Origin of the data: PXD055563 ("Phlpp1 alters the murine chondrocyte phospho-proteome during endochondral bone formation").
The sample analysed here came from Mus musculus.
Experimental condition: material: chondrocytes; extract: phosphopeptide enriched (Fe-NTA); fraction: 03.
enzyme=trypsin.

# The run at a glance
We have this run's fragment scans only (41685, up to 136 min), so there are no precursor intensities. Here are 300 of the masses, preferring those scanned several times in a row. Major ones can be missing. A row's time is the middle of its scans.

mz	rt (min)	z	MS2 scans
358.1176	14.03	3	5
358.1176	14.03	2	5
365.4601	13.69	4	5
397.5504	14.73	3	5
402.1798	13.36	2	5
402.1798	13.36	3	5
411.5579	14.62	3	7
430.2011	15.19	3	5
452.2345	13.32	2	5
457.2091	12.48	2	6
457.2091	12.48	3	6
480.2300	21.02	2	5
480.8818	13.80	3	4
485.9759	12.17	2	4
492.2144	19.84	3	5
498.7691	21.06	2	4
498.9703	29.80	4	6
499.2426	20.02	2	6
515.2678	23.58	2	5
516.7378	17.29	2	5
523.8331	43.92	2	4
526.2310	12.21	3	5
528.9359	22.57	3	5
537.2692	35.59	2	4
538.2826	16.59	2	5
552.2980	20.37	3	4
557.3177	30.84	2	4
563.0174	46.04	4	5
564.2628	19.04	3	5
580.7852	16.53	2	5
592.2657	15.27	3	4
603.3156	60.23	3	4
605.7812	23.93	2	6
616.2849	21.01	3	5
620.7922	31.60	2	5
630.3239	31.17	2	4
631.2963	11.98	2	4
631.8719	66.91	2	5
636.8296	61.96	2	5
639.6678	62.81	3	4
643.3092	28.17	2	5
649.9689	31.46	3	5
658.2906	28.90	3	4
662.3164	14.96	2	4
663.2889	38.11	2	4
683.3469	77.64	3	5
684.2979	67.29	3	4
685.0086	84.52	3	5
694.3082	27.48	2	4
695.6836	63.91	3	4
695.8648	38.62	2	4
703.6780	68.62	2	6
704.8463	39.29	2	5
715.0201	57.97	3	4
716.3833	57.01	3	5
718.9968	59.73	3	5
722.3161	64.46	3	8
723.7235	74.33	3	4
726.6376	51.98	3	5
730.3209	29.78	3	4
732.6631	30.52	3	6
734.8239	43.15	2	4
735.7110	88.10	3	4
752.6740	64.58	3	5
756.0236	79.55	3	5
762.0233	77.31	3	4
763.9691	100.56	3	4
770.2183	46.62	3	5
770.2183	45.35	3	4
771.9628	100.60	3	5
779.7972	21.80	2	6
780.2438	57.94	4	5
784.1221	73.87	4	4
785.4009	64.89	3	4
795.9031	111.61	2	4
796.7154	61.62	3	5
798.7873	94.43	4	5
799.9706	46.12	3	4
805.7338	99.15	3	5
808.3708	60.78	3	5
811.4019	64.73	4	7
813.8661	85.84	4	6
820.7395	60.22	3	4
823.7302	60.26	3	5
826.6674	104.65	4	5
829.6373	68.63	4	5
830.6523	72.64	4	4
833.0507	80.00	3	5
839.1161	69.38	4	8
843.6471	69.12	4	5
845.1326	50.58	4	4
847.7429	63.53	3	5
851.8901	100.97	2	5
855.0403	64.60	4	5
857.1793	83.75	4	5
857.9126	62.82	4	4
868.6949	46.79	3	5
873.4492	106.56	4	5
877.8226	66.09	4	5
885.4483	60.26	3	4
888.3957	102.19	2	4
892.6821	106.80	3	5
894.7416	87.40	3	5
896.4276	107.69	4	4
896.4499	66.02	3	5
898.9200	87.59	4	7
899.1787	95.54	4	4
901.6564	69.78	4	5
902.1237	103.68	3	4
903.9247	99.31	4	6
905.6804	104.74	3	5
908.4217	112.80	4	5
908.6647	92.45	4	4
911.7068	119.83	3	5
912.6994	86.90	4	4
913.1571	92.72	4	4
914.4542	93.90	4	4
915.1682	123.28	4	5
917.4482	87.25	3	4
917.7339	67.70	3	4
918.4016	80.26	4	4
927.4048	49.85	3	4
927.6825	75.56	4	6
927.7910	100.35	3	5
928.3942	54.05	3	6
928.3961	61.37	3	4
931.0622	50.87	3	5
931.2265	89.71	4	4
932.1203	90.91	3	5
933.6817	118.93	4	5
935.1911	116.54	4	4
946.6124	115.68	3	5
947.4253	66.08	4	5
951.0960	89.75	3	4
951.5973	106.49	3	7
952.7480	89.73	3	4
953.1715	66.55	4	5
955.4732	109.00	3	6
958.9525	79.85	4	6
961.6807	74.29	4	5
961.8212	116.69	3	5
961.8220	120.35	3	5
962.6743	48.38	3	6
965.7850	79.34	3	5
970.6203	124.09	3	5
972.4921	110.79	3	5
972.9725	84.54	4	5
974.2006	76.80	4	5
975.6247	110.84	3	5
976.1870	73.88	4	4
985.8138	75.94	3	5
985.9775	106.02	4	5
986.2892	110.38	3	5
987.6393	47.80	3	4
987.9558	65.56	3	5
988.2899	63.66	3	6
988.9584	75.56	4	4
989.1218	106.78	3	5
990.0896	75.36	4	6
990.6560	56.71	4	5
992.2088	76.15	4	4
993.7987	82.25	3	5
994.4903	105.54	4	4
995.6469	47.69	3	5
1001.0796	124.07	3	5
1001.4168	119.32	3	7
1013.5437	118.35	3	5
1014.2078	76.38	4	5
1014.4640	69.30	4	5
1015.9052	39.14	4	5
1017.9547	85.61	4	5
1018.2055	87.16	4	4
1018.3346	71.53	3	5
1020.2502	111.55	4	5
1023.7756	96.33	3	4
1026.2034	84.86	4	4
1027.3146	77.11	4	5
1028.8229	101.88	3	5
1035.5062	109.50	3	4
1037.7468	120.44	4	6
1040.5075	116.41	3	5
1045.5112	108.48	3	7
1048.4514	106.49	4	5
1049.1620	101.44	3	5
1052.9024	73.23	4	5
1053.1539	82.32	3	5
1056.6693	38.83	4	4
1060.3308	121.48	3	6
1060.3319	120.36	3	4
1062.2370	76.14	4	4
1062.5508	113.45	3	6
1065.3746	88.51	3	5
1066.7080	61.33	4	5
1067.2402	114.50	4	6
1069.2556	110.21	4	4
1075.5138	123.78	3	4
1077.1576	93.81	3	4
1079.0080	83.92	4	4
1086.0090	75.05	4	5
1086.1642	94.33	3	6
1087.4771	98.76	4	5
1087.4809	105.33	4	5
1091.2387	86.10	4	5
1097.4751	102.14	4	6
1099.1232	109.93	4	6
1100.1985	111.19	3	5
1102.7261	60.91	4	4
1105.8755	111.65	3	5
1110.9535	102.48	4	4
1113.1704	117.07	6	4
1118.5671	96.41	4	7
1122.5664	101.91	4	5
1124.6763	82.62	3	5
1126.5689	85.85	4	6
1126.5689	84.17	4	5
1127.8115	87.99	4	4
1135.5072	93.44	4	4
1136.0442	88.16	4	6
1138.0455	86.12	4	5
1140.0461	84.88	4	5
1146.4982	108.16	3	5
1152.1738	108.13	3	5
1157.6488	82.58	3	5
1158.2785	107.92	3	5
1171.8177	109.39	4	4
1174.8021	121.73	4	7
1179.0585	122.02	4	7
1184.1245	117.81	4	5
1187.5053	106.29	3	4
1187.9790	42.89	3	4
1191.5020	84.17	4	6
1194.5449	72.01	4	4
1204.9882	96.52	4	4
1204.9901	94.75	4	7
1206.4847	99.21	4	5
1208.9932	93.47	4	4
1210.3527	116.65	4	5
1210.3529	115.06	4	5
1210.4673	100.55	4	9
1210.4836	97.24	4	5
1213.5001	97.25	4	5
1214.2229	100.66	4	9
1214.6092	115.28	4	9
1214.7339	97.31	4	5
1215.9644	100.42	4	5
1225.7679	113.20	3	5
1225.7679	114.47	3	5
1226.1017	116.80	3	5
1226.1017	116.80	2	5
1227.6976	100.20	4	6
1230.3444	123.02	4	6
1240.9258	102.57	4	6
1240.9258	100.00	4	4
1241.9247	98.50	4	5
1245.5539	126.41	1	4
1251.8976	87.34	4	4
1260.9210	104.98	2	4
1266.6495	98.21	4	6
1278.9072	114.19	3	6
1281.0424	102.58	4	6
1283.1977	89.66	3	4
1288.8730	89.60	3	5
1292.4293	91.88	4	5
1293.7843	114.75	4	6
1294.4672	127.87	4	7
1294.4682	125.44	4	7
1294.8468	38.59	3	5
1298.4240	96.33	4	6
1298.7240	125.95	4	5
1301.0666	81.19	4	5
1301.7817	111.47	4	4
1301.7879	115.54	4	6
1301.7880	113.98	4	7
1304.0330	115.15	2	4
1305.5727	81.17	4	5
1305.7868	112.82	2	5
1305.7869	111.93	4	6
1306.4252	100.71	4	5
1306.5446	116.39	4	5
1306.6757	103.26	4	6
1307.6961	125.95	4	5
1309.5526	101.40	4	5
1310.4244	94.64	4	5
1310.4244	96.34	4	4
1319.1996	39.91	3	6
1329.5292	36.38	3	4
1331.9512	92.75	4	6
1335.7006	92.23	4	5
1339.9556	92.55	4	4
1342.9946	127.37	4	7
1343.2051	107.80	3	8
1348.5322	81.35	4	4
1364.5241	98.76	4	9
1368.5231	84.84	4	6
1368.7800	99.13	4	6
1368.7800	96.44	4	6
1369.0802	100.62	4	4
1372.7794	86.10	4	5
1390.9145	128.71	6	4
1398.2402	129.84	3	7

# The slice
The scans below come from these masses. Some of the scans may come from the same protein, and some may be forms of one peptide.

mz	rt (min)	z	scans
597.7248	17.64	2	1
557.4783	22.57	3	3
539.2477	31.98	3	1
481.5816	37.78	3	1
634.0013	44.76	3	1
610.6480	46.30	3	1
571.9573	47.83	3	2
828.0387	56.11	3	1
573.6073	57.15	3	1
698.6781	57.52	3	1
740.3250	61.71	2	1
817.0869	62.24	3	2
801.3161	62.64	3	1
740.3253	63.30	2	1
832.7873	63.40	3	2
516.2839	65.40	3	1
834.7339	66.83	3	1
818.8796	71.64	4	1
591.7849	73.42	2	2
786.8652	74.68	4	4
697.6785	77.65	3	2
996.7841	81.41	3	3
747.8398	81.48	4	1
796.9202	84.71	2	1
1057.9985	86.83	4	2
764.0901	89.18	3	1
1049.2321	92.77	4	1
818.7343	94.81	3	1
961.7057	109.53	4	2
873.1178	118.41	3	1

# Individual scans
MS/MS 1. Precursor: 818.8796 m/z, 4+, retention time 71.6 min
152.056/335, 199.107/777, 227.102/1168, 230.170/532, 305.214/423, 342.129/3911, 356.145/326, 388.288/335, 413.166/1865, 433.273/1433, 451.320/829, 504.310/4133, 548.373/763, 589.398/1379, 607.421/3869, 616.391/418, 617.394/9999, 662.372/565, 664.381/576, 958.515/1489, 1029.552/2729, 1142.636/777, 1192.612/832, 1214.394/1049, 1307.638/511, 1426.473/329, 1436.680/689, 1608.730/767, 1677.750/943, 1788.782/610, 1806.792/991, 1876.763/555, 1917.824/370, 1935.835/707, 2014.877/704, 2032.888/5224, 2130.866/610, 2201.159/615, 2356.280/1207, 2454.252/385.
Top candidate: [TMTpro]-QAIPEDAIPEES[Phospho]GDEDEEDPDK[TMTpro]R (confidence 99%)
Source protein: Histone deacetylase 1 (Hdac1, O09106)
Fragment annotation:
y2 607.421
y7 1192.612
y8 1307.638
y9 1436.680
y11 1608.730
y15 2130.866
b1 433.273
b2 504.310
b3 617.394
b6 958.515
b7 1029.552
b8 1142.636
y12-H3PO4 1677.750
y13-H3PO4 1806.792
y14-H3PO4 1935.835
y15-H3PO4 2032.888
a3 589.398
int(PE-CO) 199.107
int(PE) 227.102
int(PED) 342.129
int(PEE) 356.145
int(PEDA) 413.166
intact tag 305.214

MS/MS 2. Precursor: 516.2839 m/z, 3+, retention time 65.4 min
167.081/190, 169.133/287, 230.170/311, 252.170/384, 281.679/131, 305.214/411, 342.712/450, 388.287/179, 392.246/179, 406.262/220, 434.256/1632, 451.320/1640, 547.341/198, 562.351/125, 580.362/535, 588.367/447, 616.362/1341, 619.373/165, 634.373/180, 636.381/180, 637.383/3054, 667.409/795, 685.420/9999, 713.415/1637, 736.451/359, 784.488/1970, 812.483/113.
Top candidate: [TMTpro]-EIS[Phospho]PVGEK[TMTpro] (confidence 99%)
Source protein: Leucine-rich repeat flightless-interacting protein 1 (Lrrfip1, Q3UZ39)
Fragment annotation:
y1 451.320
y2 580.362
y3 637.383
y4 736.451
b1 434.256
b2 547.341
y2-H2O 562.351
y2-H2O²⁺ 281.679
y3-H2O 619.373
b3-H3PO4 616.362
b4-H3PO4 713.415
b5-H3PO4 812.483
a1 406.262
intact tag 305.214

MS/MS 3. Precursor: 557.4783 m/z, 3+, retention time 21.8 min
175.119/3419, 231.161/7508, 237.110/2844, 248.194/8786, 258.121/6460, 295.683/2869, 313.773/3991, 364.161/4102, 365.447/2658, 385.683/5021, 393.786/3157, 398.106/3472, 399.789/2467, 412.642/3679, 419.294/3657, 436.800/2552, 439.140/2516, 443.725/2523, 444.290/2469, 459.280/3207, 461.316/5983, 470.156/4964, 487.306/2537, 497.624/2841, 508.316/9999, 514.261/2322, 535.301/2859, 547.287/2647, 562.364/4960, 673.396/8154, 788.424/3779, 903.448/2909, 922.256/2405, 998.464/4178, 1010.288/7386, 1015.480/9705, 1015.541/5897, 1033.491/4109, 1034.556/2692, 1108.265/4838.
Top candidate: unknown

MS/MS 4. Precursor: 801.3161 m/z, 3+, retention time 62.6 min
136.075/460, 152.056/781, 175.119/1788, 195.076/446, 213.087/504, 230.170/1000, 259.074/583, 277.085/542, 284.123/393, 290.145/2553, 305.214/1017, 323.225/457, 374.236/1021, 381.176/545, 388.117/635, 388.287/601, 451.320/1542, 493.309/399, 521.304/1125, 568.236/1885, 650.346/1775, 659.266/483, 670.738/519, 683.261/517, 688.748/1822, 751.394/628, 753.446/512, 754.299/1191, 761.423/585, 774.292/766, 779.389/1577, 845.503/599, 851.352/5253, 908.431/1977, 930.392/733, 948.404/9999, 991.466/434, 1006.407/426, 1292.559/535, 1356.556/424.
Top candidate: [TMTpro]-S[Phospho]FEEEM[Oxidation]EGDPPADYDDR (confidence 99%)
Source protein: Exostosin-like 3 (Extl3, Q9WVL6)
Fragment annotation:
y1 175.119
y2 290.145
y4 568.236
y5 683.261
y6 754.299
y7 851.352
y8 948.404
b5 1006.407
y8-H2O 930.392
b2-H3PO4 521.304
b3-H3PO4 650.346
b4-H3PO4 779.389
b5-H3PO4 908.431
b9-H3PO4 1356.556
int(DP) 213.087
int(EM[Oxidation]-H2O) 259.074
int(EM[Oxidation]) 277.085
int(PAD) 284.123
int(DPPA) 381.176
int(PPADYD) 659.266
Y immonium 136.075
intact tag 305.214

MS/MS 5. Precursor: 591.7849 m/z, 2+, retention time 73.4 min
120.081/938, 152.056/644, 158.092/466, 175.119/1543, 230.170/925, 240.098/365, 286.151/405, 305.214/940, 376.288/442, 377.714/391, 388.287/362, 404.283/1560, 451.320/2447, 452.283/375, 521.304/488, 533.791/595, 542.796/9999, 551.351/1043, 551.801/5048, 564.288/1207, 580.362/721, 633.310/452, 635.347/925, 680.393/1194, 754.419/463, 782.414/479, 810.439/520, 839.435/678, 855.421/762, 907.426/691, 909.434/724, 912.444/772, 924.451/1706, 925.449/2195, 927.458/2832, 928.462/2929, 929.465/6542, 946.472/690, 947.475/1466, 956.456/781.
Top candidate: [TMTpro]-FS[Phospho]GGFGAR (confidence 99%)
Source protein: ATP-dependent RNA helicase DDX3X (Ddx3x, Q62167) (or a close relative)
Fragment annotation:
y1 175.119
y6 564.288
b1 452.283
y1-NH3 158.092
y3-NH3 286.151
y7-H3PO4 633.310
b2-H3PO4 521.304
b4-H3PO4 635.347
b5-H3PO4 782.414
b6-H3PO4 839.435
parent-H3PO4²⁺ 542.796
F immonium 120.081
intact tag 305.214

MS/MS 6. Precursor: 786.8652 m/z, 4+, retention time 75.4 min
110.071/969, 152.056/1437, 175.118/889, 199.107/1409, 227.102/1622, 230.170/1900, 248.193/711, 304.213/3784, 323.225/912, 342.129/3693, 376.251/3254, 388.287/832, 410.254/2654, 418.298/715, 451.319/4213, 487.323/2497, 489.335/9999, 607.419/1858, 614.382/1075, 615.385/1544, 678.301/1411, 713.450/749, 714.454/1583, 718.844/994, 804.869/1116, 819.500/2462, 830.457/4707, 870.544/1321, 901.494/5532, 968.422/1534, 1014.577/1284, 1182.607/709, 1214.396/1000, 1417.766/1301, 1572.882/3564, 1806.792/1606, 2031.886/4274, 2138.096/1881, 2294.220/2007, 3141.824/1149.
Against scan 1, this peptide measures about 128.06 Da lighter. Shared peaks include that scan's y2. Moved by the same mass: scan 1's b2 to 376.251 (b1 here), b3 to 489.335 (b2 here), b6 to 830.457 (b5 here), b7 to 901.494 (b6 here), b8 to 1014.577 (b7 here).
Top candidate: [TMTpro]-AIPEDAIPEES[Phospho]GDEDEEDPDK[TMTpro]R (confidence 99%)
Source protein: Histone deacetylase 1 (Hdac1, O09106)
Fragment annotation:
y1 175.118
y2 607.419
y2²⁺ 304.213
y4 819.500
y4²⁺ 410.254
y9²⁺ 718.844
y11²⁺ 804.869
b1 376.251
b2 489.335
b5 830.457
b6 901.494
b7 1014.577
y13-H3PO4 1806.792
y14-H3PO4²⁺ 968.422
int(PE-CO) 199.107
int(PE) 227.102
int(PED) 342.129

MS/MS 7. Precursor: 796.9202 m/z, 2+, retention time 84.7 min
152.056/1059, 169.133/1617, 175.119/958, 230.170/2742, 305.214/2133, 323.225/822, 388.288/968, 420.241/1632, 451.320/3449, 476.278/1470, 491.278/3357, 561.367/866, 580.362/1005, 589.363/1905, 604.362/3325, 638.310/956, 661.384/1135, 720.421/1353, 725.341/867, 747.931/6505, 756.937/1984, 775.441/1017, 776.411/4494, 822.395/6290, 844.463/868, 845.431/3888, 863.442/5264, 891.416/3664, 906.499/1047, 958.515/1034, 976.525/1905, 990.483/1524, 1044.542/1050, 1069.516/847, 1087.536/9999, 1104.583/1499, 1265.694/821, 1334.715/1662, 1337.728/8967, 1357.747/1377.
Top candidate: [TMTpro]-GNLWS[Phospho]AEK[TMTpro] (confidence 99%)
Source protein: Anillin (Anln, Q8K298)
Fragment annotation:
y1 451.320
y2 580.362
b2 476.278
b3 589.363
b4 775.441
y4-H3PO4 720.421
y5-H3PO4 906.499
b5-H3PO4 844.463
b7-H3PO4 1044.542
a3 561.367
parent-H3PO4²⁺ 747.931
intact tag 305.214

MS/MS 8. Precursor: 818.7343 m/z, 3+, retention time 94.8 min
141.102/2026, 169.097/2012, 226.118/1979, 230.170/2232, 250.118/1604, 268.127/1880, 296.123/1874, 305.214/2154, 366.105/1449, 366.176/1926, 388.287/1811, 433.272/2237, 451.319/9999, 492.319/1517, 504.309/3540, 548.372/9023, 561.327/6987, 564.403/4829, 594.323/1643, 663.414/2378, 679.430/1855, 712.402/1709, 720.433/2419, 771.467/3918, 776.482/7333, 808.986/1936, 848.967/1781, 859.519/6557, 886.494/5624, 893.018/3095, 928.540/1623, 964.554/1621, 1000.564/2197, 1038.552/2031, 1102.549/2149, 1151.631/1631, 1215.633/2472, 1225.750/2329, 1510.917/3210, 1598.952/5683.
Top candidate: [TMTpro]-GAAGPLDM[Oxidation]S[Phospho]LPST[Phospho]PDIK[TMTpro] (confidence 70%) or [TMTpro]-GAAGPLDM[Oxidation]SLPS[Phospho]T[Phospho]PDIK[TMTpro] (confidence 20%) or [TMTpro]-GAAGPLDM[Oxidation]S[Phospho]LPS[Phospho]TPDIK[TMTpro] (confidence 10%)
The fragments leave the site open.
Source protein: Cyclic AMP-dependent transcription factor ATF-7 (Atf7, Q8R0S1)
Fragment annotation (first sequence):
y1 451.319
y2 564.403
y3 679.430
y4 776.482
b2 433.272
b3 504.309
b4 561.327
b6 771.467
b7 886.494
y5-H3PO4 859.519
b9-H3PO4 1102.549
b10-H3PO4 1215.633
int(AGP) 226.118
int(PST[Phospho]) 366.105
intact tag 305.214

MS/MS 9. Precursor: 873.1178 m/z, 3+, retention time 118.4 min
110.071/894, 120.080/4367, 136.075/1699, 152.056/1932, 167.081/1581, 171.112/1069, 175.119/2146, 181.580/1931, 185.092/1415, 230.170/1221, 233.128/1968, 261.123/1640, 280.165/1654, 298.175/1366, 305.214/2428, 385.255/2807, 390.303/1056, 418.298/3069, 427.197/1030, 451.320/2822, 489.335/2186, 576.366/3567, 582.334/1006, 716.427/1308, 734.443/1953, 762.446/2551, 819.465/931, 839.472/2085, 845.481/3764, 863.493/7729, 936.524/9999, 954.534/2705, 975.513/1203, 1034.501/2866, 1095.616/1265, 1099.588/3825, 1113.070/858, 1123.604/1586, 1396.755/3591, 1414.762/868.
Top candidate: [TMTpro]-LASWTPYPSLYPTGVAGS[Phospho]PLR (confidence 98%)
Source protein: Uncharacterized protein C15orf39 homolog (Q3TEI4)
Fragment annotation:
y1 175.119
y3 385.255
y10 1034.501
b1 418.298
b2 489.335
b3 576.366
b4 762.446
b5 863.493
b7 1123.604
y6-H3PO4 582.334
y9-H3PO4 839.472
y10-H3PO4 936.524
y11-H3PO4 1099.588
y14-H3PO4 1396.755
b5-H2O 845.481
a1 390.303
a7 1095.616
int(PS-H2O) 167.081
int(VA) 171.112
int(PS) 185.092
int(PY-CO) 233.128
int(PY) 261.123
int(PSL-H2O) 280.165
int(PSL) 298.175
Y immonium 136.075
intact tag 305.214

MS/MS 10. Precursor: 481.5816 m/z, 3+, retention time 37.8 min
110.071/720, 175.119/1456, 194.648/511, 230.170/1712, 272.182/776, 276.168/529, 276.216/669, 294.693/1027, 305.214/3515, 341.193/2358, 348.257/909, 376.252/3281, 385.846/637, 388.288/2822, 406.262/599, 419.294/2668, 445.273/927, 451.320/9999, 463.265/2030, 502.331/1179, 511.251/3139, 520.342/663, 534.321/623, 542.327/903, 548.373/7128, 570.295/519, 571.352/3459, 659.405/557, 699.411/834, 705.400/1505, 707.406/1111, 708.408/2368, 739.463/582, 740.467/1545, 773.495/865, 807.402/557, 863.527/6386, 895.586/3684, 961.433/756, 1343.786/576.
Top candidate: no confident match

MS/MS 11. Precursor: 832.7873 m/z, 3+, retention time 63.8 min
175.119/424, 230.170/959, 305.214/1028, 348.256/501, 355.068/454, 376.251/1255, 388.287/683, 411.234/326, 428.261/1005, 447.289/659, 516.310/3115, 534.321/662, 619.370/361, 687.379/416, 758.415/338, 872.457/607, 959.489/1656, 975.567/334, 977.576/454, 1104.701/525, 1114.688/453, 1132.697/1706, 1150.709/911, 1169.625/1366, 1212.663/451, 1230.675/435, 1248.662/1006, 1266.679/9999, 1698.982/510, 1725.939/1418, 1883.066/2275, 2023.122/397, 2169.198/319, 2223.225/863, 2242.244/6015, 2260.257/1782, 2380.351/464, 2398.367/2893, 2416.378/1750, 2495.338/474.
Top candidate: [TMTpro]-AAS[Phospho]PSK[TMTpro]PPISNASATPVGR (confidence 90%) or [TMTpro]-AASPS[Phospho]K[TMTpro]PPISNASATPVGR (confidence 10%)
The fragments leave the site open.
Source protein: Anillin (Anln, Q8K298)
Fragment annotation (first sequence):
y1 175.119
y4 428.261
y7 687.379
y8 758.415
y9 872.457
y10 959.489
y12 1169.625
y13 1266.679
y14 1698.982
y16 1883.066
b1 376.251
b2 447.289
b6 1230.675
y4-NH3 411.234
y13-H2O 1248.662
y18-H3PO4 2023.122
b3-H3PO4 516.310
b6-H3PO4 1132.697
b6-H2O 1212.663
a1 348.256
intact tag 305.214

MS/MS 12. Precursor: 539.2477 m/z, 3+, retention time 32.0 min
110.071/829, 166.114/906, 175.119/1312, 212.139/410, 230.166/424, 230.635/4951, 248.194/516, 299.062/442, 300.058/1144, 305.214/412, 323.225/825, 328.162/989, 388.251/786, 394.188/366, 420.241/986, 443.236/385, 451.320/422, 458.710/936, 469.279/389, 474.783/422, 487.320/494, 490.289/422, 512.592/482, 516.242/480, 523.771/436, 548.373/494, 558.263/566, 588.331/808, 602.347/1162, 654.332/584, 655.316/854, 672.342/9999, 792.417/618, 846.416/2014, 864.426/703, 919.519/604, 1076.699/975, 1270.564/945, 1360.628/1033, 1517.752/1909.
Top candidate: [TMTpro]-T[Phospho]VDEDPDERR (confidence 99%)
Source protein: Cyclic AMP-dependent transcription factor ATF-7 (Atf7, Q8R0S1)
Fragment annotation:
y1 175.119
y2²⁺ 166.114
y3²⁺ 230.635
y5 672.342
y6²⁺ 394.188
y7²⁺ 458.710
y3-NH3 443.236
y4-NH3 558.263
y5-H2O 654.332
y5-NH3 655.316
y5-NH3²⁺ 328.162
b2-H3PO4 487.320
b3-H3PO4 602.347
b5-H3PO4 846.416
intact tag 305.214

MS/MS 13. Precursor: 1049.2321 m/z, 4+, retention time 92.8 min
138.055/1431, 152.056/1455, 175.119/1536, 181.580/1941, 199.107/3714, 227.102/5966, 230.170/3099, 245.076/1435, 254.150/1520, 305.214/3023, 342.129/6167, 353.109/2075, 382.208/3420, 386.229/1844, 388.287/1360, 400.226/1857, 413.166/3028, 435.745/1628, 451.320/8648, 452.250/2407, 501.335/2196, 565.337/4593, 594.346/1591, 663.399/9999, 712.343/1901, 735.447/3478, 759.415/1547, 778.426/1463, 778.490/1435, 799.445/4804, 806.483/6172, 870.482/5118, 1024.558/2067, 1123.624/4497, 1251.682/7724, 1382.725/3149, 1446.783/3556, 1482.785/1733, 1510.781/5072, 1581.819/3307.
Top candidate: [TMTpro]-M[Oxidation]LPHAPGVQMQAIPEDAIPEES[Phospho]GDEDEEDPDK[TMTpro] (confidence 90%)
Source protein: Histone deacetylase 1 (Hdac1, O09106)
Fragment annotation:
y1 451.320
y3 663.399
y4 778.426
b1 452.250
b2 565.337
b4 799.445
b4²⁺ 400.226
b5 870.482
b5²⁺ 435.745
b7 1024.558
b8 1123.624
b9 1251.682
b10 1382.725
b11 1510.781
b12 1581.819
b2-CH4SO 501.335
b4-CH4SO 735.447
b5-CH4SO 806.483
b11-CH4SO 1446.783
a11 1482.785
int(PE-CO) 199.107
int(PE) 227.102
int(ED) 245.076
int(PGV) 254.150
int(PED) 342.129
int(PGVQ) 382.208
int(PEDA) 413.166
intact tag 305.214

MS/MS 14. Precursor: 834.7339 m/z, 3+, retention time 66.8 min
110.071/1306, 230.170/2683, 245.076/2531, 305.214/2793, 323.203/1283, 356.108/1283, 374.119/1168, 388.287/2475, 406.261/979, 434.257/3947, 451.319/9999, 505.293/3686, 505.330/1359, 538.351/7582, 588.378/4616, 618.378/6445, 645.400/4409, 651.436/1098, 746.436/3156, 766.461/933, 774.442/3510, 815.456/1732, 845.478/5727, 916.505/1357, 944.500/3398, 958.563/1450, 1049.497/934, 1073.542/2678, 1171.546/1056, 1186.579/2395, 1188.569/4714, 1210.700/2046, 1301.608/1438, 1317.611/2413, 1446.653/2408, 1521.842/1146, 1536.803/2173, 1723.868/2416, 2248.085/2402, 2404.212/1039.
Top candidate: [TMTpro]-EALQS[Phospho]EEDEEIAEGHK[TMTpro] (confidence 99%)
Source protein: Extracellular matrix protein 2 (Ecm2, Q5FW85)
Fragment annotation:
y1 451.319
y2 588.378
y3 645.400
y3²⁺ 323.203
y4 774.442
y5 845.478
y6 958.563
b1 434.257
b2 505.293
b3 618.378
b4 746.436
b5-H3PO4 815.456
b6-H3PO4 944.500
b7-H3PO4 1073.542
b8-H3PO4 1188.569
b9-H3PO4 1317.611
b10-H3PO4 1446.653
a1 406.261
int(ED) 245.076
int(EED-H2O) 356.108
int(EED) 374.119
H immonium 110.071
intact tag 305.214

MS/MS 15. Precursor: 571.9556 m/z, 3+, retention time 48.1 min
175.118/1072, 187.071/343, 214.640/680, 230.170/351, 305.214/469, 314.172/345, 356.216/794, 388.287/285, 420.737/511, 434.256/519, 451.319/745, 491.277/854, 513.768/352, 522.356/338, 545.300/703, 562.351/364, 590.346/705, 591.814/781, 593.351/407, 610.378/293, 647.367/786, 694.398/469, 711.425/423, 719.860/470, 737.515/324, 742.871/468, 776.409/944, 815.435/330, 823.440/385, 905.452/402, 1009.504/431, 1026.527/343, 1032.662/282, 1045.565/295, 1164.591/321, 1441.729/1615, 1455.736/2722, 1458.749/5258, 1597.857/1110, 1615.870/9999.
Top candidate: [TMTpro]-EGVGEETLS[Phospho]PRR (confidence 95%)
Source protein: Cingulin-like protein 1 (Cgnl1, Q6AW69)
Fragment annotation:
y1 175.118
y3²⁺ 214.640
b1 434.256
b2 491.277
b3 590.346
b4 647.367
b5 776.409
b6 905.452
y5-H3PO4 610.378
y6-H3PO4 711.425
y6-H3PO4²⁺ 356.216
y7-H3PO4²⁺ 420.737
y9-H3PO4 1026.527
y9-H3PO4²⁺ 513.768
y11-H3PO4²⁺ 591.814
a3 562.351
intact tag 305.214

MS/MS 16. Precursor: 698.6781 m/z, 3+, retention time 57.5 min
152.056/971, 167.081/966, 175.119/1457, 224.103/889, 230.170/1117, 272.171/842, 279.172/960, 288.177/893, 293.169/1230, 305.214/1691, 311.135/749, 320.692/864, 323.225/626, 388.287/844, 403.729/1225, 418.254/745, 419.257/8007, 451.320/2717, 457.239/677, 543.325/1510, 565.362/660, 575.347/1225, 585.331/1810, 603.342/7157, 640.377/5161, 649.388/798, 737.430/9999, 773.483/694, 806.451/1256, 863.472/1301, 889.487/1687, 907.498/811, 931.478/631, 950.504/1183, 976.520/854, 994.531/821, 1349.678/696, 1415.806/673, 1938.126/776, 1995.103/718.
Top candidate: [TMTpro]-NPSPSSGASTS[Phospho]PPGPTLR (confidence 98%)
Source protein: Uncharacterized protein C15orf39 homolog (Q3TEI4)
Fragment annotation:
y1 175.119
y5 543.325
y6 640.377
y6²⁺ 320.692
y7 737.430
b1 419.257
b3 603.342
b7 931.478
y8-H3PO4 806.451
y8-H3PO4²⁺ 403.729
y9-H3PO4 907.498
y10-H3PO4 994.531
b3-H2O 585.331
a3 575.347
intact tag 305.214

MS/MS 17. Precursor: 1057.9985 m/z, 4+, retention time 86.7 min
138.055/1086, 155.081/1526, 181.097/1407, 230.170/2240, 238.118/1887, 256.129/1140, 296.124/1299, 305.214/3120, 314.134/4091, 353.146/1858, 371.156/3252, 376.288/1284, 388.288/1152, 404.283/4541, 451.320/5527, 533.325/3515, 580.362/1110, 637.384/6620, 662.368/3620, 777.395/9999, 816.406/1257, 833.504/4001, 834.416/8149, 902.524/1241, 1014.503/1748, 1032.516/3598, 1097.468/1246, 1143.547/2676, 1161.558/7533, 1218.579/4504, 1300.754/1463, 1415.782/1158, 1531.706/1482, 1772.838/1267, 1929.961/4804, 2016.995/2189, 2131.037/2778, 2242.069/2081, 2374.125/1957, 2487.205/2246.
Relative to scan 2, this peptide measures about 2682.14 Da heavier. The peaks in common include that scan's y1, y2 and y3.
Top candidate: [TMTpro]-VEEDGPTEGPTDILDQNSPQC[Carbamidomethyl]EDREIS[Phospho]PVGEK[TMTpro] (confidence 99%)
Source protein: Leucine-rich repeat flightless-interacting protein 1 (Lrrfip1, Q3UZ39)
Fragment annotation:
y1 451.320
y2 580.362
y3 637.384
y5 833.504
b1 404.283
b2 533.325
b3 662.368
b4 777.395
b5 834.416
b7 1032.516
b8 1161.558
b9 1218.579
b12 1531.706
y6-H3PO4 902.524
y9-H3PO4 1300.754
y10-H3PO4 1415.782
y14-H3PO4 1929.961
y15-H3PO4 2016.995
y16-H3PO4 2131.037
y18-H3PO4 2374.125
y19-H3PO4 2487.205
b5-H2O 816.406
b7-H2O 1014.503
b8-H2O 1143.547
a1 376.288
int(GP) 155.081
int(GPT-H2O) 238.118
int(GPT) 256.129
int(PTD-H2O) 296.124
int(PTD) 314.134
int(DGPT) 371.156
intact tag 305.214

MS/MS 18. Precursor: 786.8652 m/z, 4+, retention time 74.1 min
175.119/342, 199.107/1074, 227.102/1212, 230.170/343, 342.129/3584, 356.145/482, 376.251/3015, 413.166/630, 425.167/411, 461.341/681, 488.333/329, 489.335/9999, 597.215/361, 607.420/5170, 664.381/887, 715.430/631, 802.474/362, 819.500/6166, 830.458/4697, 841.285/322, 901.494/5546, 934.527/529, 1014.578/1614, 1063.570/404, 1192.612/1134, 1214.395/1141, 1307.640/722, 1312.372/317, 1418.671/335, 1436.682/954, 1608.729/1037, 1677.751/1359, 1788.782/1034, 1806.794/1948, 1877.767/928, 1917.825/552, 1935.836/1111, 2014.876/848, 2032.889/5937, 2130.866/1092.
Same precursor as scan 6. Shared peaks include that scan's b1, b2, b5, b6, b7, y1, y2 and y4.
Top candidate: [TMTpro]-AIPEDAIPEES[Phospho]GDEDEEDPDK[TMTpro]R (confidence 99%)
Source protein: Histone deacetylase 1 (Hdac1, O09106)
Fragment annotation:
y1 175.119
y2 607.420
y4 819.500
y5 934.527
y6 1063.570
y7 1192.612
y8 1307.640
y9 1436.682
y11 1608.729
y15 2130.866
b1 376.251
b2 489.335
b4 715.430
b5 830.458
b6 901.494
b7 1014.578
y4-NH3 802.474
y9-H2O 1418.671
y12-H3PO4 1677.751
y13-H3PO4 1806.794
y14-H3PO4 1935.836
y15-H3PO4 2032.889
a2 461.341
int(PE-CO) 199.107
int(PE) 227.102
int(PED) 342.129
int(PEE) 356.145
int(PEDA) 413.166

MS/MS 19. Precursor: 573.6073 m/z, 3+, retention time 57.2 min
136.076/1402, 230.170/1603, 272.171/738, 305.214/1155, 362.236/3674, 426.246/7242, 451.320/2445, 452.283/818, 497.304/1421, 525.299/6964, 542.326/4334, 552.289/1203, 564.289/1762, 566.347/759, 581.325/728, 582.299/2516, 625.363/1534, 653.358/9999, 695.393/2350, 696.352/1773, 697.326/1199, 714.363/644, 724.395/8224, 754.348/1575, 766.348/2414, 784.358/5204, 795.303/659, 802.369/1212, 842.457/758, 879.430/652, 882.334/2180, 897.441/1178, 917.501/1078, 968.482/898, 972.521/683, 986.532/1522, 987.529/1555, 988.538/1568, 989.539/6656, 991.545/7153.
Top candidate: [TMTpro]-GYQALSDSS[Phospho]PGPR (confidence 80%) or [TMTpro]-GYQALSDS[Phospho]SPGPR (confidence 15%)
The fragments leave the site open.
Source protein: Semaphorin-4B (Sema4b, Q62179)
Fragment annotation (first sequence):
y2 272.171
y4 426.246
y7 795.303
y8 882.334
b1 362.236
b2 525.299
b3 653.358
b4 724.395
y6-H3PO4 582.299
y7-H3PO4 697.326
y8-H3PO4 784.358
y9-H3PO4 897.441
y10-H3PO4 968.482
a2 497.304
a3 625.363
Y immonium 136.076
intact tag 305.214

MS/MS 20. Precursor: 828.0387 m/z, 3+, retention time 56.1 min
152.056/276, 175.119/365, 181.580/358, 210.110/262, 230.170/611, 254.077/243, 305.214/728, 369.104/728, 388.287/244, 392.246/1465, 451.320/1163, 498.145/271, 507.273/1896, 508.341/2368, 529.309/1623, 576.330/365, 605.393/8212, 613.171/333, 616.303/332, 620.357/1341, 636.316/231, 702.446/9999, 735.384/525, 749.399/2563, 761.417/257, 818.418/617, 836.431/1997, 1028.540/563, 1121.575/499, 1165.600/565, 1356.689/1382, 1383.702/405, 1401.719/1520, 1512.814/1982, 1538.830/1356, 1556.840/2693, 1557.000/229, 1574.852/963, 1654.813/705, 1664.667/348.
Top candidate: [TMTpro]-SDIESSSDDEDS[Phospho]EPPGK[TMTpro] (confidence 40%) or [TMTpro]-SDIESSS[Phospho]DDEDSEPPGK[TMTpro] (confidence 40%) or [TMTpro]-SDIESS[Phospho]SDDEDSEPPGK[TMTpro] (confidence 20%)
The fragments leave the site open.
Source protein: Ceramide synthase 6 (Cers6, Q8C172)
Fragment annotation (first sequence):
y1 451.320
y2 508.341
y3 605.393
y4 702.446
b1 392.246
b2 507.273
b3 620.357
b4 749.399
b5 836.431
b5-H2O 818.418
intact tag 305.214

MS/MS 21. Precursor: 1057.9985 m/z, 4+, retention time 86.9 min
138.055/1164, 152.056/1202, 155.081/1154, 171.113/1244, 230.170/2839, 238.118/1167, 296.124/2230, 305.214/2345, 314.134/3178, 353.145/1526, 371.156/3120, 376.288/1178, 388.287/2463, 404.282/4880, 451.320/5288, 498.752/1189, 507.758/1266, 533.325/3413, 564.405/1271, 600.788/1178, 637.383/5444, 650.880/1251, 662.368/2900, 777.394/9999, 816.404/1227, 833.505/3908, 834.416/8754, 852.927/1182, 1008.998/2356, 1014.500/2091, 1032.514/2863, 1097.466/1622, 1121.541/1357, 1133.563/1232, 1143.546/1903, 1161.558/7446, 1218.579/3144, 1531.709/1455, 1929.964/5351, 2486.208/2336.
Same precursor as scan 17 and at about the same time. The peaks in common include scan 17's b5, b7, b8, b9, b12, y1, y3 and y5.
Top candidate: [TMTpro]-VEEDGPTEGPTDILDQNSPQC[Carbamidomethyl]EDREIS[Phospho]PVGEK[TMTpro] (confidence 99%)
Source protein: Leucine-rich repeat flightless-interacting protein 1 (Lrrfip1, Q3UZ39)
Fragment annotation:
y1 451.320
y3 637.383
y5 833.505
b1 404.282
b2 533.325
b3 662.368
b4 777.394
b5 834.416
b7 1032.514
b8 1161.558
b9 1218.579
b12 1531.709
y9-H3PO4²⁺ 650.880
y12-H3PO4²⁺ 852.927
y14-H3PO4 1929.964
y15-H3PO4²⁺ 1008.998
b5-H2O 816.404
b7-H2O 1014.500
b8-H2O 1143.546
a1 376.288
a8 1133.563
int(GP) 155.081
int(PTD-H2O) 296.124
int(PTD) 314.134
int(DGPT) 371.156
intact tag 305.214

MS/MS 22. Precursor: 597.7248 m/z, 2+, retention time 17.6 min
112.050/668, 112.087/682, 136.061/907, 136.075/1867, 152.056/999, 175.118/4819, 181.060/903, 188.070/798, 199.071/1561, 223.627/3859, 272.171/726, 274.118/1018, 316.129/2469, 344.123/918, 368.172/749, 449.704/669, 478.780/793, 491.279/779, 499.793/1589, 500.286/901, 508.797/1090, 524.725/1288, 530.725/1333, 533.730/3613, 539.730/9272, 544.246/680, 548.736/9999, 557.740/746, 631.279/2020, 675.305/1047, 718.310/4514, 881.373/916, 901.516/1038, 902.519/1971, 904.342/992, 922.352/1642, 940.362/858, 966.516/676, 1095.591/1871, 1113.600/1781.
Top candidate: [Acetyl]-S[Phospho]SYSSDRDR (confidence 50%) or [Acetyl]-SS[Phospho]YSSDRDR (confidence 40%)
The fragments leave the site open.
Source protein: Probable ATP-dependent RNA helicase DDX5 (Ddx5, Q61656)
Fragment annotation (first sequence):
y1 175.118
y6²⁺ 368.172
y7²⁺ 449.704
y4-NH3 544.246
y5-NH3 631.279
y6-NH3 718.310
y7-NH3 881.373
b2-H3PO4 199.071
b8-H3PO4 922.352
parent-H3PO4²⁺ 548.736
R-NH3 immonium 112.087
Y immonium 136.075

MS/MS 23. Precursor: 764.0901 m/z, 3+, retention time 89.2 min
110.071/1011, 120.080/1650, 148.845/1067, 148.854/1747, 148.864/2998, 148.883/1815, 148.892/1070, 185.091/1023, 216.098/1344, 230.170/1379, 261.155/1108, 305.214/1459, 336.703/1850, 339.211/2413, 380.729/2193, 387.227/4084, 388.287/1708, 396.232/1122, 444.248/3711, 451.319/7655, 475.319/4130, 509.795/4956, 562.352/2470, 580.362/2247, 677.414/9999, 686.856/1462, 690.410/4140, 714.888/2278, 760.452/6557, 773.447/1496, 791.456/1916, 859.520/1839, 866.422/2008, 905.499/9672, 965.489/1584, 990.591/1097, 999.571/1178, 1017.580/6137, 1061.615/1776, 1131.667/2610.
Top candidate: [TMTpro]-GISQTNLITTVT[Phospho]PEK[TMTpro] (confidence 99%)
Source protein: Band 4.1-like protein 3 (Epb41l3, Q9WV92)
Fragment annotation:
y1 451.319
y2 580.362
y3 677.414
y3²⁺ 339.211
b2 475.319
b3 562.352
b4 690.410
b5 791.456
b6 905.499
b8 1131.667
y4-H3PO4 760.452
y4-H3PO4²⁺ 380.729
y5-H3PO4 859.520
y7-H3PO4 1061.615
b5-H2O 773.447
int(SQ) 216.098
intact tag 305.214

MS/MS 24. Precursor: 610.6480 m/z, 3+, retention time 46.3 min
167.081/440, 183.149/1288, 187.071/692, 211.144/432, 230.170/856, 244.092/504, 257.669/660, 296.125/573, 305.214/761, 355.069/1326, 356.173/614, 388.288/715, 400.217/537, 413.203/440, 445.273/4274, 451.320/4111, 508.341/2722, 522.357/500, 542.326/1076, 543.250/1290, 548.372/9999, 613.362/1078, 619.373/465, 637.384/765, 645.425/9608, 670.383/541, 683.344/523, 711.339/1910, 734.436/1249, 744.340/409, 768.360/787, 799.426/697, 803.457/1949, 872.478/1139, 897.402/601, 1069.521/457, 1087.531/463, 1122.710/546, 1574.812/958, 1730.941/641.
Top candidate: [TMTpro]-GT[Phospho]PAGEGSGSPPK[TMTpro] (confidence 99%)
Source protein: Alpha-adducin (Add1, Q9QYC0)
Fragment annotation:
y1 451.320
y2 548.372
y3 645.425
b2 543.250
b4 711.339
b5 768.360
b6 897.402
b2-H3PO4 445.273
b3-H3PO4 542.326
b4-H3PO4 613.362
b5-H3PO4 670.383
b6-H3PO4 799.426
b10-H3PO4 1087.531
a4 683.344
int(GE) 187.071
int(GEG) 244.092
intact tag 305.214

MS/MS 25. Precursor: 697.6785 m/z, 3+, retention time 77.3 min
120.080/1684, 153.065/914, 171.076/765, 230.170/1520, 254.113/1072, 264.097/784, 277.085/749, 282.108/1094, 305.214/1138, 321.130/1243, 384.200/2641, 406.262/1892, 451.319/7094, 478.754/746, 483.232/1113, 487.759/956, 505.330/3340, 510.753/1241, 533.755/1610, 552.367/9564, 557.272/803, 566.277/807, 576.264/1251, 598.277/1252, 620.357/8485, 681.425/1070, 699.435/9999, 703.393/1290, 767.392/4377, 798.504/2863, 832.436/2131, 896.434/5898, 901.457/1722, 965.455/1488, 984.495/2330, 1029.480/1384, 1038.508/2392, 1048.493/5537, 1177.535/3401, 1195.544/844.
Top candidate: [TMTpro]-TVDM[Oxidation]ES[Phospho]TEVFTK[TMTpro] (confidence 90%) or [TMTpro]-TVDM[Oxidation]EST[Phospho]EVFTK[TMTpro] (confidence 5%)
The fragments leave the site open.
Source protein: Alpha-S2-casein (CSN1S2, P02663, Bos taurus), a common contaminant
Fragment annotation (first sequence):
y1 451.319
y2 552.367
y3 699.435
y4 798.504
b1 406.262
b2 505.330
b3 620.357
b4 767.392
b5 896.434
y3-H2O 681.425
b4-CH4SO 703.393
b5-CH4SO 832.436
b6-H3PO4 965.455
b8-H3PO4 1195.544
int(M[Oxidation]E) 277.085
F immonium 120.080
intact tag 305.214

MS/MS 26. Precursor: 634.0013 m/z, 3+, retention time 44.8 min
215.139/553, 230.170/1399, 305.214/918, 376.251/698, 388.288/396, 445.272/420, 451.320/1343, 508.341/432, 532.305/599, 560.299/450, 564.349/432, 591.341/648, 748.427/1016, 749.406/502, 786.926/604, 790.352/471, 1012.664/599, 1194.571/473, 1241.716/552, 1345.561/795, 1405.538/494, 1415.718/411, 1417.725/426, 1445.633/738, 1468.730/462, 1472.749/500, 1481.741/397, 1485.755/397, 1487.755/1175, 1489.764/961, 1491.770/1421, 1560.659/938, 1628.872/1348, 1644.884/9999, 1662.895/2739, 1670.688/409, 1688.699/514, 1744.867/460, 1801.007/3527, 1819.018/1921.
Top candidate: [TMTpro]-AS[Phospho]DDDEK[TMTpro]K[TMTpro] (confidence 90%)
Source protein: Cyclic AMP-dependent transcription factor ATF-7 (Atf7, Q8R0S1)
Fragment annotation:
y1 451.320
y3 1012.664
y4²⁺ 564.349
b1 376.251
b2-H3PO4 445.272
b3-H3PO4 560.299
b5-H3PO4 790.352
intact tag 305.214

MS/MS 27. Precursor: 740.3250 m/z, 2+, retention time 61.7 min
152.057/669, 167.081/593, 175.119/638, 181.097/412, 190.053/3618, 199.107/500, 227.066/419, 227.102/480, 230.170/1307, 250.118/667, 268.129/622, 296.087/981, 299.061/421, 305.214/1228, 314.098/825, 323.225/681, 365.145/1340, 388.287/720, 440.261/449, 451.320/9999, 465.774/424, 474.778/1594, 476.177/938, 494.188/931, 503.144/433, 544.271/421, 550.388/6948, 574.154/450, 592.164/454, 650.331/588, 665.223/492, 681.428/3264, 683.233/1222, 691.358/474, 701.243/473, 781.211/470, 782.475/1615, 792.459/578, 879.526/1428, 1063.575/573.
Top candidate: [Acetyl]-M[Oxidation]EDS[Phospho]PTMVK[TMTpro] (confidence 99%)
Source protein: Urea transporter 1 (Slc14a1, Q8VHL0)
Fragment annotation:
y1 451.320
y2 550.388
y3 681.428
y4 782.475
y5 879.526
b1 190.053
y6-H3PO4²⁺ 474.778
y7-H3PO4 1063.575
b4-H3PO4 503.144
b6-H3PO4 701.243
b6-H2O 781.211
int(PT-H2O) 181.097
int(PT) 199.107
intact tag 305.214

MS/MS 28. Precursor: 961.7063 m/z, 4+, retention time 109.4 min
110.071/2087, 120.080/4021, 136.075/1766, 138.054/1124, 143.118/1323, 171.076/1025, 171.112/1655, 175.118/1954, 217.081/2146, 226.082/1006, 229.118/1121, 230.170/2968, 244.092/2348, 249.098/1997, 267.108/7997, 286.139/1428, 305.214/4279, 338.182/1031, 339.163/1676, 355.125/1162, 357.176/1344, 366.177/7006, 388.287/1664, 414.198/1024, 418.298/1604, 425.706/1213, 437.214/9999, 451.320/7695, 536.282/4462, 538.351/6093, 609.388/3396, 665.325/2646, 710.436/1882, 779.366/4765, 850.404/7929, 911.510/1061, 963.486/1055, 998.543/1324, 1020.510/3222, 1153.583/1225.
Top candidate: [Acetyl]-SHVAVENALGLDQQFAGLDLNS[Phospho]SDNQSGGSTASK[TMTpro] (confidence 45%) or [Acetyl]-SHVAVENALGLDQQFAGLDLNSS[Phospho]DNQSGGSTASK[TMTpro] (confidence 40%)
The fragments leave the site open.
Source protein: ATP-dependent RNA helicase DDX3X (Ddx3x, Q62167)
Fragment annotation (first sequence):
y1 451.320
y2 538.351
y3 609.388
y4 710.436
y7 911.510
y8 998.543
b2 267.108
b3 366.177
b4 437.214
b5 536.282
b6 665.325
b7 779.366
b8 850.404
b8²⁺ 425.706
b9 963.486
b10 1020.510
b2-H2O 249.098
a3 338.182
int(VA-CO) 143.118
int(VA) 171.112
int(EN-H2O) 226.082
int(VE) 229.118
int(EN) 244.092
int(GLD) 286.139
int(LDQ) 357.176
int(AVEN) 414.198
H immonium 110.071
F immonium 120.080
intact tag 305.214

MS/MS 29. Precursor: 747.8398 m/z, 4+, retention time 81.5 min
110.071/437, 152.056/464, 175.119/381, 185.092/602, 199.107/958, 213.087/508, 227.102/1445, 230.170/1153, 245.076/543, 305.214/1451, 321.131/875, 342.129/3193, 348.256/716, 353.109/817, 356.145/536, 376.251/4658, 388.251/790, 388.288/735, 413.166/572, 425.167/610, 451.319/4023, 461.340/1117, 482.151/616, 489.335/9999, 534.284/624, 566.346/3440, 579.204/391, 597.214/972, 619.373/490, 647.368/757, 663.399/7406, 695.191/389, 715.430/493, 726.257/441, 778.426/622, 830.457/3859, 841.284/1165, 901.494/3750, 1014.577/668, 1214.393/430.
Relative to scan 6, this peptide measures about 156.10 Da lighter. Recurring here: that scan's b1, b2, b5, b6 and b7. Moved by the same mass: that scan's y2 to 451.319 (y1 here), y4 to 663.399 (y3 here).
Top candidate: [TMTpro]-AIPEDAIPEES[Phospho]GDEDEEDPDK[TMTpro] (confidence 99%)
Source protein: Histone deacetylase 1 (Hdac1, O09106)
Fragment annotation:
y1 451.319
y2 566.346
y3 663.399
y4 778.426
b1 376.251
b2 489.335
b4 715.430
b5 830.457
b6 901.494
b7 1014.577
a1 348.256
a2 461.340
int(DP-CO) 185.092
int(PE-CO) 199.107
int(DP) 213.087
int(PE) 227.102
int(ED) 245.076
int(PED) 342.129
int(PEE) 356.145
int(PEDA) 413.166
int(PEES[Phospho]GD) 695.191
intact tag 305.214

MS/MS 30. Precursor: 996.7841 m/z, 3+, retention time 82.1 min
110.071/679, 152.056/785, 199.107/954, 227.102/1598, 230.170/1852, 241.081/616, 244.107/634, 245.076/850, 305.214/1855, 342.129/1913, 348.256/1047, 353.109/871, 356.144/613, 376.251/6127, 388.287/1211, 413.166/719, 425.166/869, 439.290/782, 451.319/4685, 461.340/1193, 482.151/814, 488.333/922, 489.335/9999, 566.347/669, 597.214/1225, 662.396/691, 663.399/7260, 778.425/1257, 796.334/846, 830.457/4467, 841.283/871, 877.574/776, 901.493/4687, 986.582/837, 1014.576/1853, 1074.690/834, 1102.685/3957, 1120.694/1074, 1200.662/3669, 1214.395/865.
Same neutral mass as scan 29, in a different charge state. The peaks in common include scan 29's b2, b5, b6, b7, y1, y2, y3 and y4.
Top candidate: [TMTpro]-AIPEDAIPEES[Phospho]GDEDEEDPDK[TMTpro] (confidence 90%)
Source protein: Histone deacetylase 1 (Hdac1, O09106)
Fragment annotation:
y1 451.319
y2 566.347
y3 663.399
y4 778.425
b1 376.251
b2 489.335
b5 830.457
b6 901.493
b7 1014.576
a1 348.256
a2 461.340
a7 986.582
int(PE-CO) 199.107
int(PE) 227.102
int(ED) 245.076
int(PED) 342.129
int(PEE) 356.144
int(PEDA) 413.166
intact tag 305.214

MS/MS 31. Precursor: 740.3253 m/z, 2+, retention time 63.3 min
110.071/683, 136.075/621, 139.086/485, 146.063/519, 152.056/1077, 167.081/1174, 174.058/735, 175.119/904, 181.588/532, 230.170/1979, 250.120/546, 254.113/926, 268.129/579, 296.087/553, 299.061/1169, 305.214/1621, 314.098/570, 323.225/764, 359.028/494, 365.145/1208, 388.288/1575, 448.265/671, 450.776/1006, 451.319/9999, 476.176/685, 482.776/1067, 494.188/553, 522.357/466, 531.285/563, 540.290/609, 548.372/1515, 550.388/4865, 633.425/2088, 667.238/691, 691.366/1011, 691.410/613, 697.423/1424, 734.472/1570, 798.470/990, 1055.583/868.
Top candidate: [Acetyl]-MEDS[Phospho]PTM[Oxidation]VK[TMTpro] (confidence 99%)
Source protein: Urea transporter 1 (Slc14a1, Q8VHL0)
Fragment annotation:
y1 451.319
y2 550.388
y3 697.423
y4 798.470
y5²⁺ 448.265
b1 174.058
y3-CH4SO 633.425
y4-CH4SO 734.472
y6-H3PO4²⁺ 482.776
y7-H3PO4²⁺ 540.290
a1 146.063
intact tag 305.214

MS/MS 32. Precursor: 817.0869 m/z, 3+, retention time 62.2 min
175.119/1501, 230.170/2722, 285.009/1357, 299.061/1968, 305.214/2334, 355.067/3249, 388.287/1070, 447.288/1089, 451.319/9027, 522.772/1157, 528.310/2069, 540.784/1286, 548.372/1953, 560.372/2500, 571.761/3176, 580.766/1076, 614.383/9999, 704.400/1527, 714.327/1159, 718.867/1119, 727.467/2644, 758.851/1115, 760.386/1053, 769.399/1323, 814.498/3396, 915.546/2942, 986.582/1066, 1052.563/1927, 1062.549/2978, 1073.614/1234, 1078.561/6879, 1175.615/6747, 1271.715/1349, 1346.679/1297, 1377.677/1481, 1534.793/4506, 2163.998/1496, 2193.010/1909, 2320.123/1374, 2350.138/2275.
Top candidate: [TMTpro]-RSSSSSTT[Phospho]PTSATSLYK[TMTpro] (confidence 40%) or [TMTpro]-RSSSSS[Phospho]TTPTSATSLYK[TMTpro] (confidence 15%) or [TMTpro]-RSSS[Phospho]SSTTPTSATSLYK[TMTpro] (confidence 10%) or [TMTpro]-RSSSS[Phospho]STTPTSATSLYK[TMTpro] (confidence 10%)
The fragments leave the site open.
Source protein: Cingulin-like protein 1 (Cgnl1, Q6AW69), if the peptide is right
Fragment annotation (first sequence):
y1 451.319
y2 614.383
y3 727.467
y4 814.498
y5 915.546
y6 986.582
y7 1073.614
y9 1271.715
y7-H2O²⁺ 528.310
b4-H2O 704.400
b8-H3PO4²⁺ 540.784
b8-H2O²⁺ 580.766
b12-H3PO4²⁺ 718.867
b12-H2O²⁺ 758.851
b13-H3PO4²⁺ 769.399
intact tag 305.214

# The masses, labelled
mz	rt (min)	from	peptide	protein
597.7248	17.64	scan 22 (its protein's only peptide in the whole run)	[Acetyl]-S[Phospho]SYSSDRDR (site uncertain)	Ddx5 (rests on one peptide)
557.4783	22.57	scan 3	unknown	-
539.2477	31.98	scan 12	[TMTpro]-T[Phospho]VDEDPDERR	Atf7
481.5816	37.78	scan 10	unknown	-
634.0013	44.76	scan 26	[TMTpro]-AS[Phospho]DDDEK[TMTpro]K[TMTpro]	Atf7
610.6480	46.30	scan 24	[TMTpro]-GT[Phospho]PAGEGSGSPPK[TMTpro]	Add1
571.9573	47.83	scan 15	[TMTpro]-EGVGEETLS[Phospho]PRR	Cgnl1
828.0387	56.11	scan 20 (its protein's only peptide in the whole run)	[TMTpro]-SDIESSSDDEDS[Phospho]EPPGK[TMTpro] (site uncertain)	Cers6 (rests on one peptide)
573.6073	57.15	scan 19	[TMTpro]-GYQALSDSS[Phospho]PGPR (site uncertain)	Sema4b
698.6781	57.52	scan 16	[TMTpro]-NPSPSSGASTS[Phospho]PPGPTLR	Uncharacterized protein C15orf39 homolog (Q3TEI4)
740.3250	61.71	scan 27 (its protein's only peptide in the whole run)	[Acetyl]-M[Oxidation]EDS[Phospho]PTMVK[TMTpro]	Slc14a1 (rests on one peptide)
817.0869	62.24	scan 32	[TMTpro]-RSSSSSTT[Phospho]PTSATSLYK[TMTpro] (only a guess)	Cgnl1, if the peptide is right
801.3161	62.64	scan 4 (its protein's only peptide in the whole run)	[TMTpro]-S[Phospho]FEEEM[Oxidation]EGDPPADYDDR	Extl3 (rests on one peptide)
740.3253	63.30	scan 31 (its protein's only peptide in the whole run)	[Acetyl]-MEDS[Phospho]PTM[Oxidation]VK[TMTpro]	Slc14a1 (rests on one peptide)
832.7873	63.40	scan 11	[TMTpro]-AAS[Phospho]PSK[TMTpro]PPISNASATPVGR (site uncertain)	Anln
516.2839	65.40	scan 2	[TMTpro]-EIS[Phospho]PVGEK[TMTpro]	Lrrfip1
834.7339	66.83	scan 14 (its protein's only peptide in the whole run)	[TMTpro]-EALQS[Phospho]EEDEEIAEGHK[TMTpro]	Ecm2 (rests on one peptide)
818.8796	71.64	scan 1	[TMTpro]-QAIPEDAIPEES[Phospho]GDEDEEDPDK[TMTpro]R	Hdac1
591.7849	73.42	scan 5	[TMTpro]-FS[Phospho]GGFGAR	Ddx3x (or a close relative)
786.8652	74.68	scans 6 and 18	[TMTpro]-AIPEDAIPEES[Phospho]GDEDEEDPDK[TMTpro]R	Hdac1
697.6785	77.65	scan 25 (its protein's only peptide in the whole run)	[TMTpro]-TVDM[Oxidation]ES[Phospho]TEVFTK[TMTpro] (site uncertain)	CSN1S2 of Bos taurus, a contaminant (rests on one peptide)
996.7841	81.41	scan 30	[TMTpro]-AIPEDAIPEES[Phospho]GDEDEEDPDK[TMTpro]	Hdac1
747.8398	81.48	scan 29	[TMTpro]-AIPEDAIPEES[Phospho]GDEDEEDPDK[TMTpro]	Hdac1
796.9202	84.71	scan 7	[TMTpro]-GNLWS[Phospho]AEK[TMTpro]	Anln
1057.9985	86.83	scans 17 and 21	[TMTpro]-VEEDGPTEGPTDILDQNSPQC[Carbamidomethyl]EDREIS[Phospho]PVGEK[TMTpro]	Lrrfip1
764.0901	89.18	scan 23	[TMTpro]-GISQTNLITTVT[Phospho]PEK[TMTpro]	Epb41l3
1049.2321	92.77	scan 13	[TMTpro]-M[Oxidation]LPHAPGVQMQAIPEDAIPEES[Phospho]GDEDEEDPDK[TMTpro]	Hdac1
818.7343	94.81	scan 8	[TMTpro]-GAAGPLDM[Oxidation]S[Phospho]LPST[Phospho]PDIK[TMTpro] (site uncertain)	Atf7
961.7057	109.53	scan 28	[Acetyl]-SHVAVENALGLDQQFAGLDLNS[Phospho]SDNQSGGSTASK[TMTpro] (site uncertain)	Ddx3x
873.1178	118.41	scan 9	[TMTpro]-LASWTPYPSLYPTGVAGS[Phospho]PLR	Uncharacterized protein C15orf39 homolog (Q3TEI4)

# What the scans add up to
- Scans 1, 6, 13, 18, 29 and 30: 4 peptides of Histone deacetylase 1 (Hdac1, O09106). These scans cover residues 372-404 of its 482 residues.
- Scans 2, 17 and 21: 2 peptides of Leucine-rich repeat flightless-interacting protein 1 (Lrrfip1, Q3UZ39). These scans cover residues 632-663 of its 729 residues.
- Scans 5 and 28: 2 peptides of ATP-dependent RNA helicase DDX3X (Ddx3x, Q62167). These scans cover residues 2-35 and 593-600 of its 662 residues. 1 of the peptides could also come from a close relative.
- Scans 7 and 11: 2 peptides of Anillin (Anln, Q8K298). These scans cover residues 178-196 and 440-447 of its 1121 residues.
- Scans 8, 12 and 26: 3 peptides of Cyclic AMP-dependent transcription factor ATF-7 (Atf7, Q8R0S1). These scans cover residues 81-105 and 326-335 of its 413 residues.
- Scans 9 and 16: 2 peptides of Uncharacterized protein C15orf39 homolog (Q3TEI4). These scans cover residues 63-83 and 962-979 of its 1023 residues.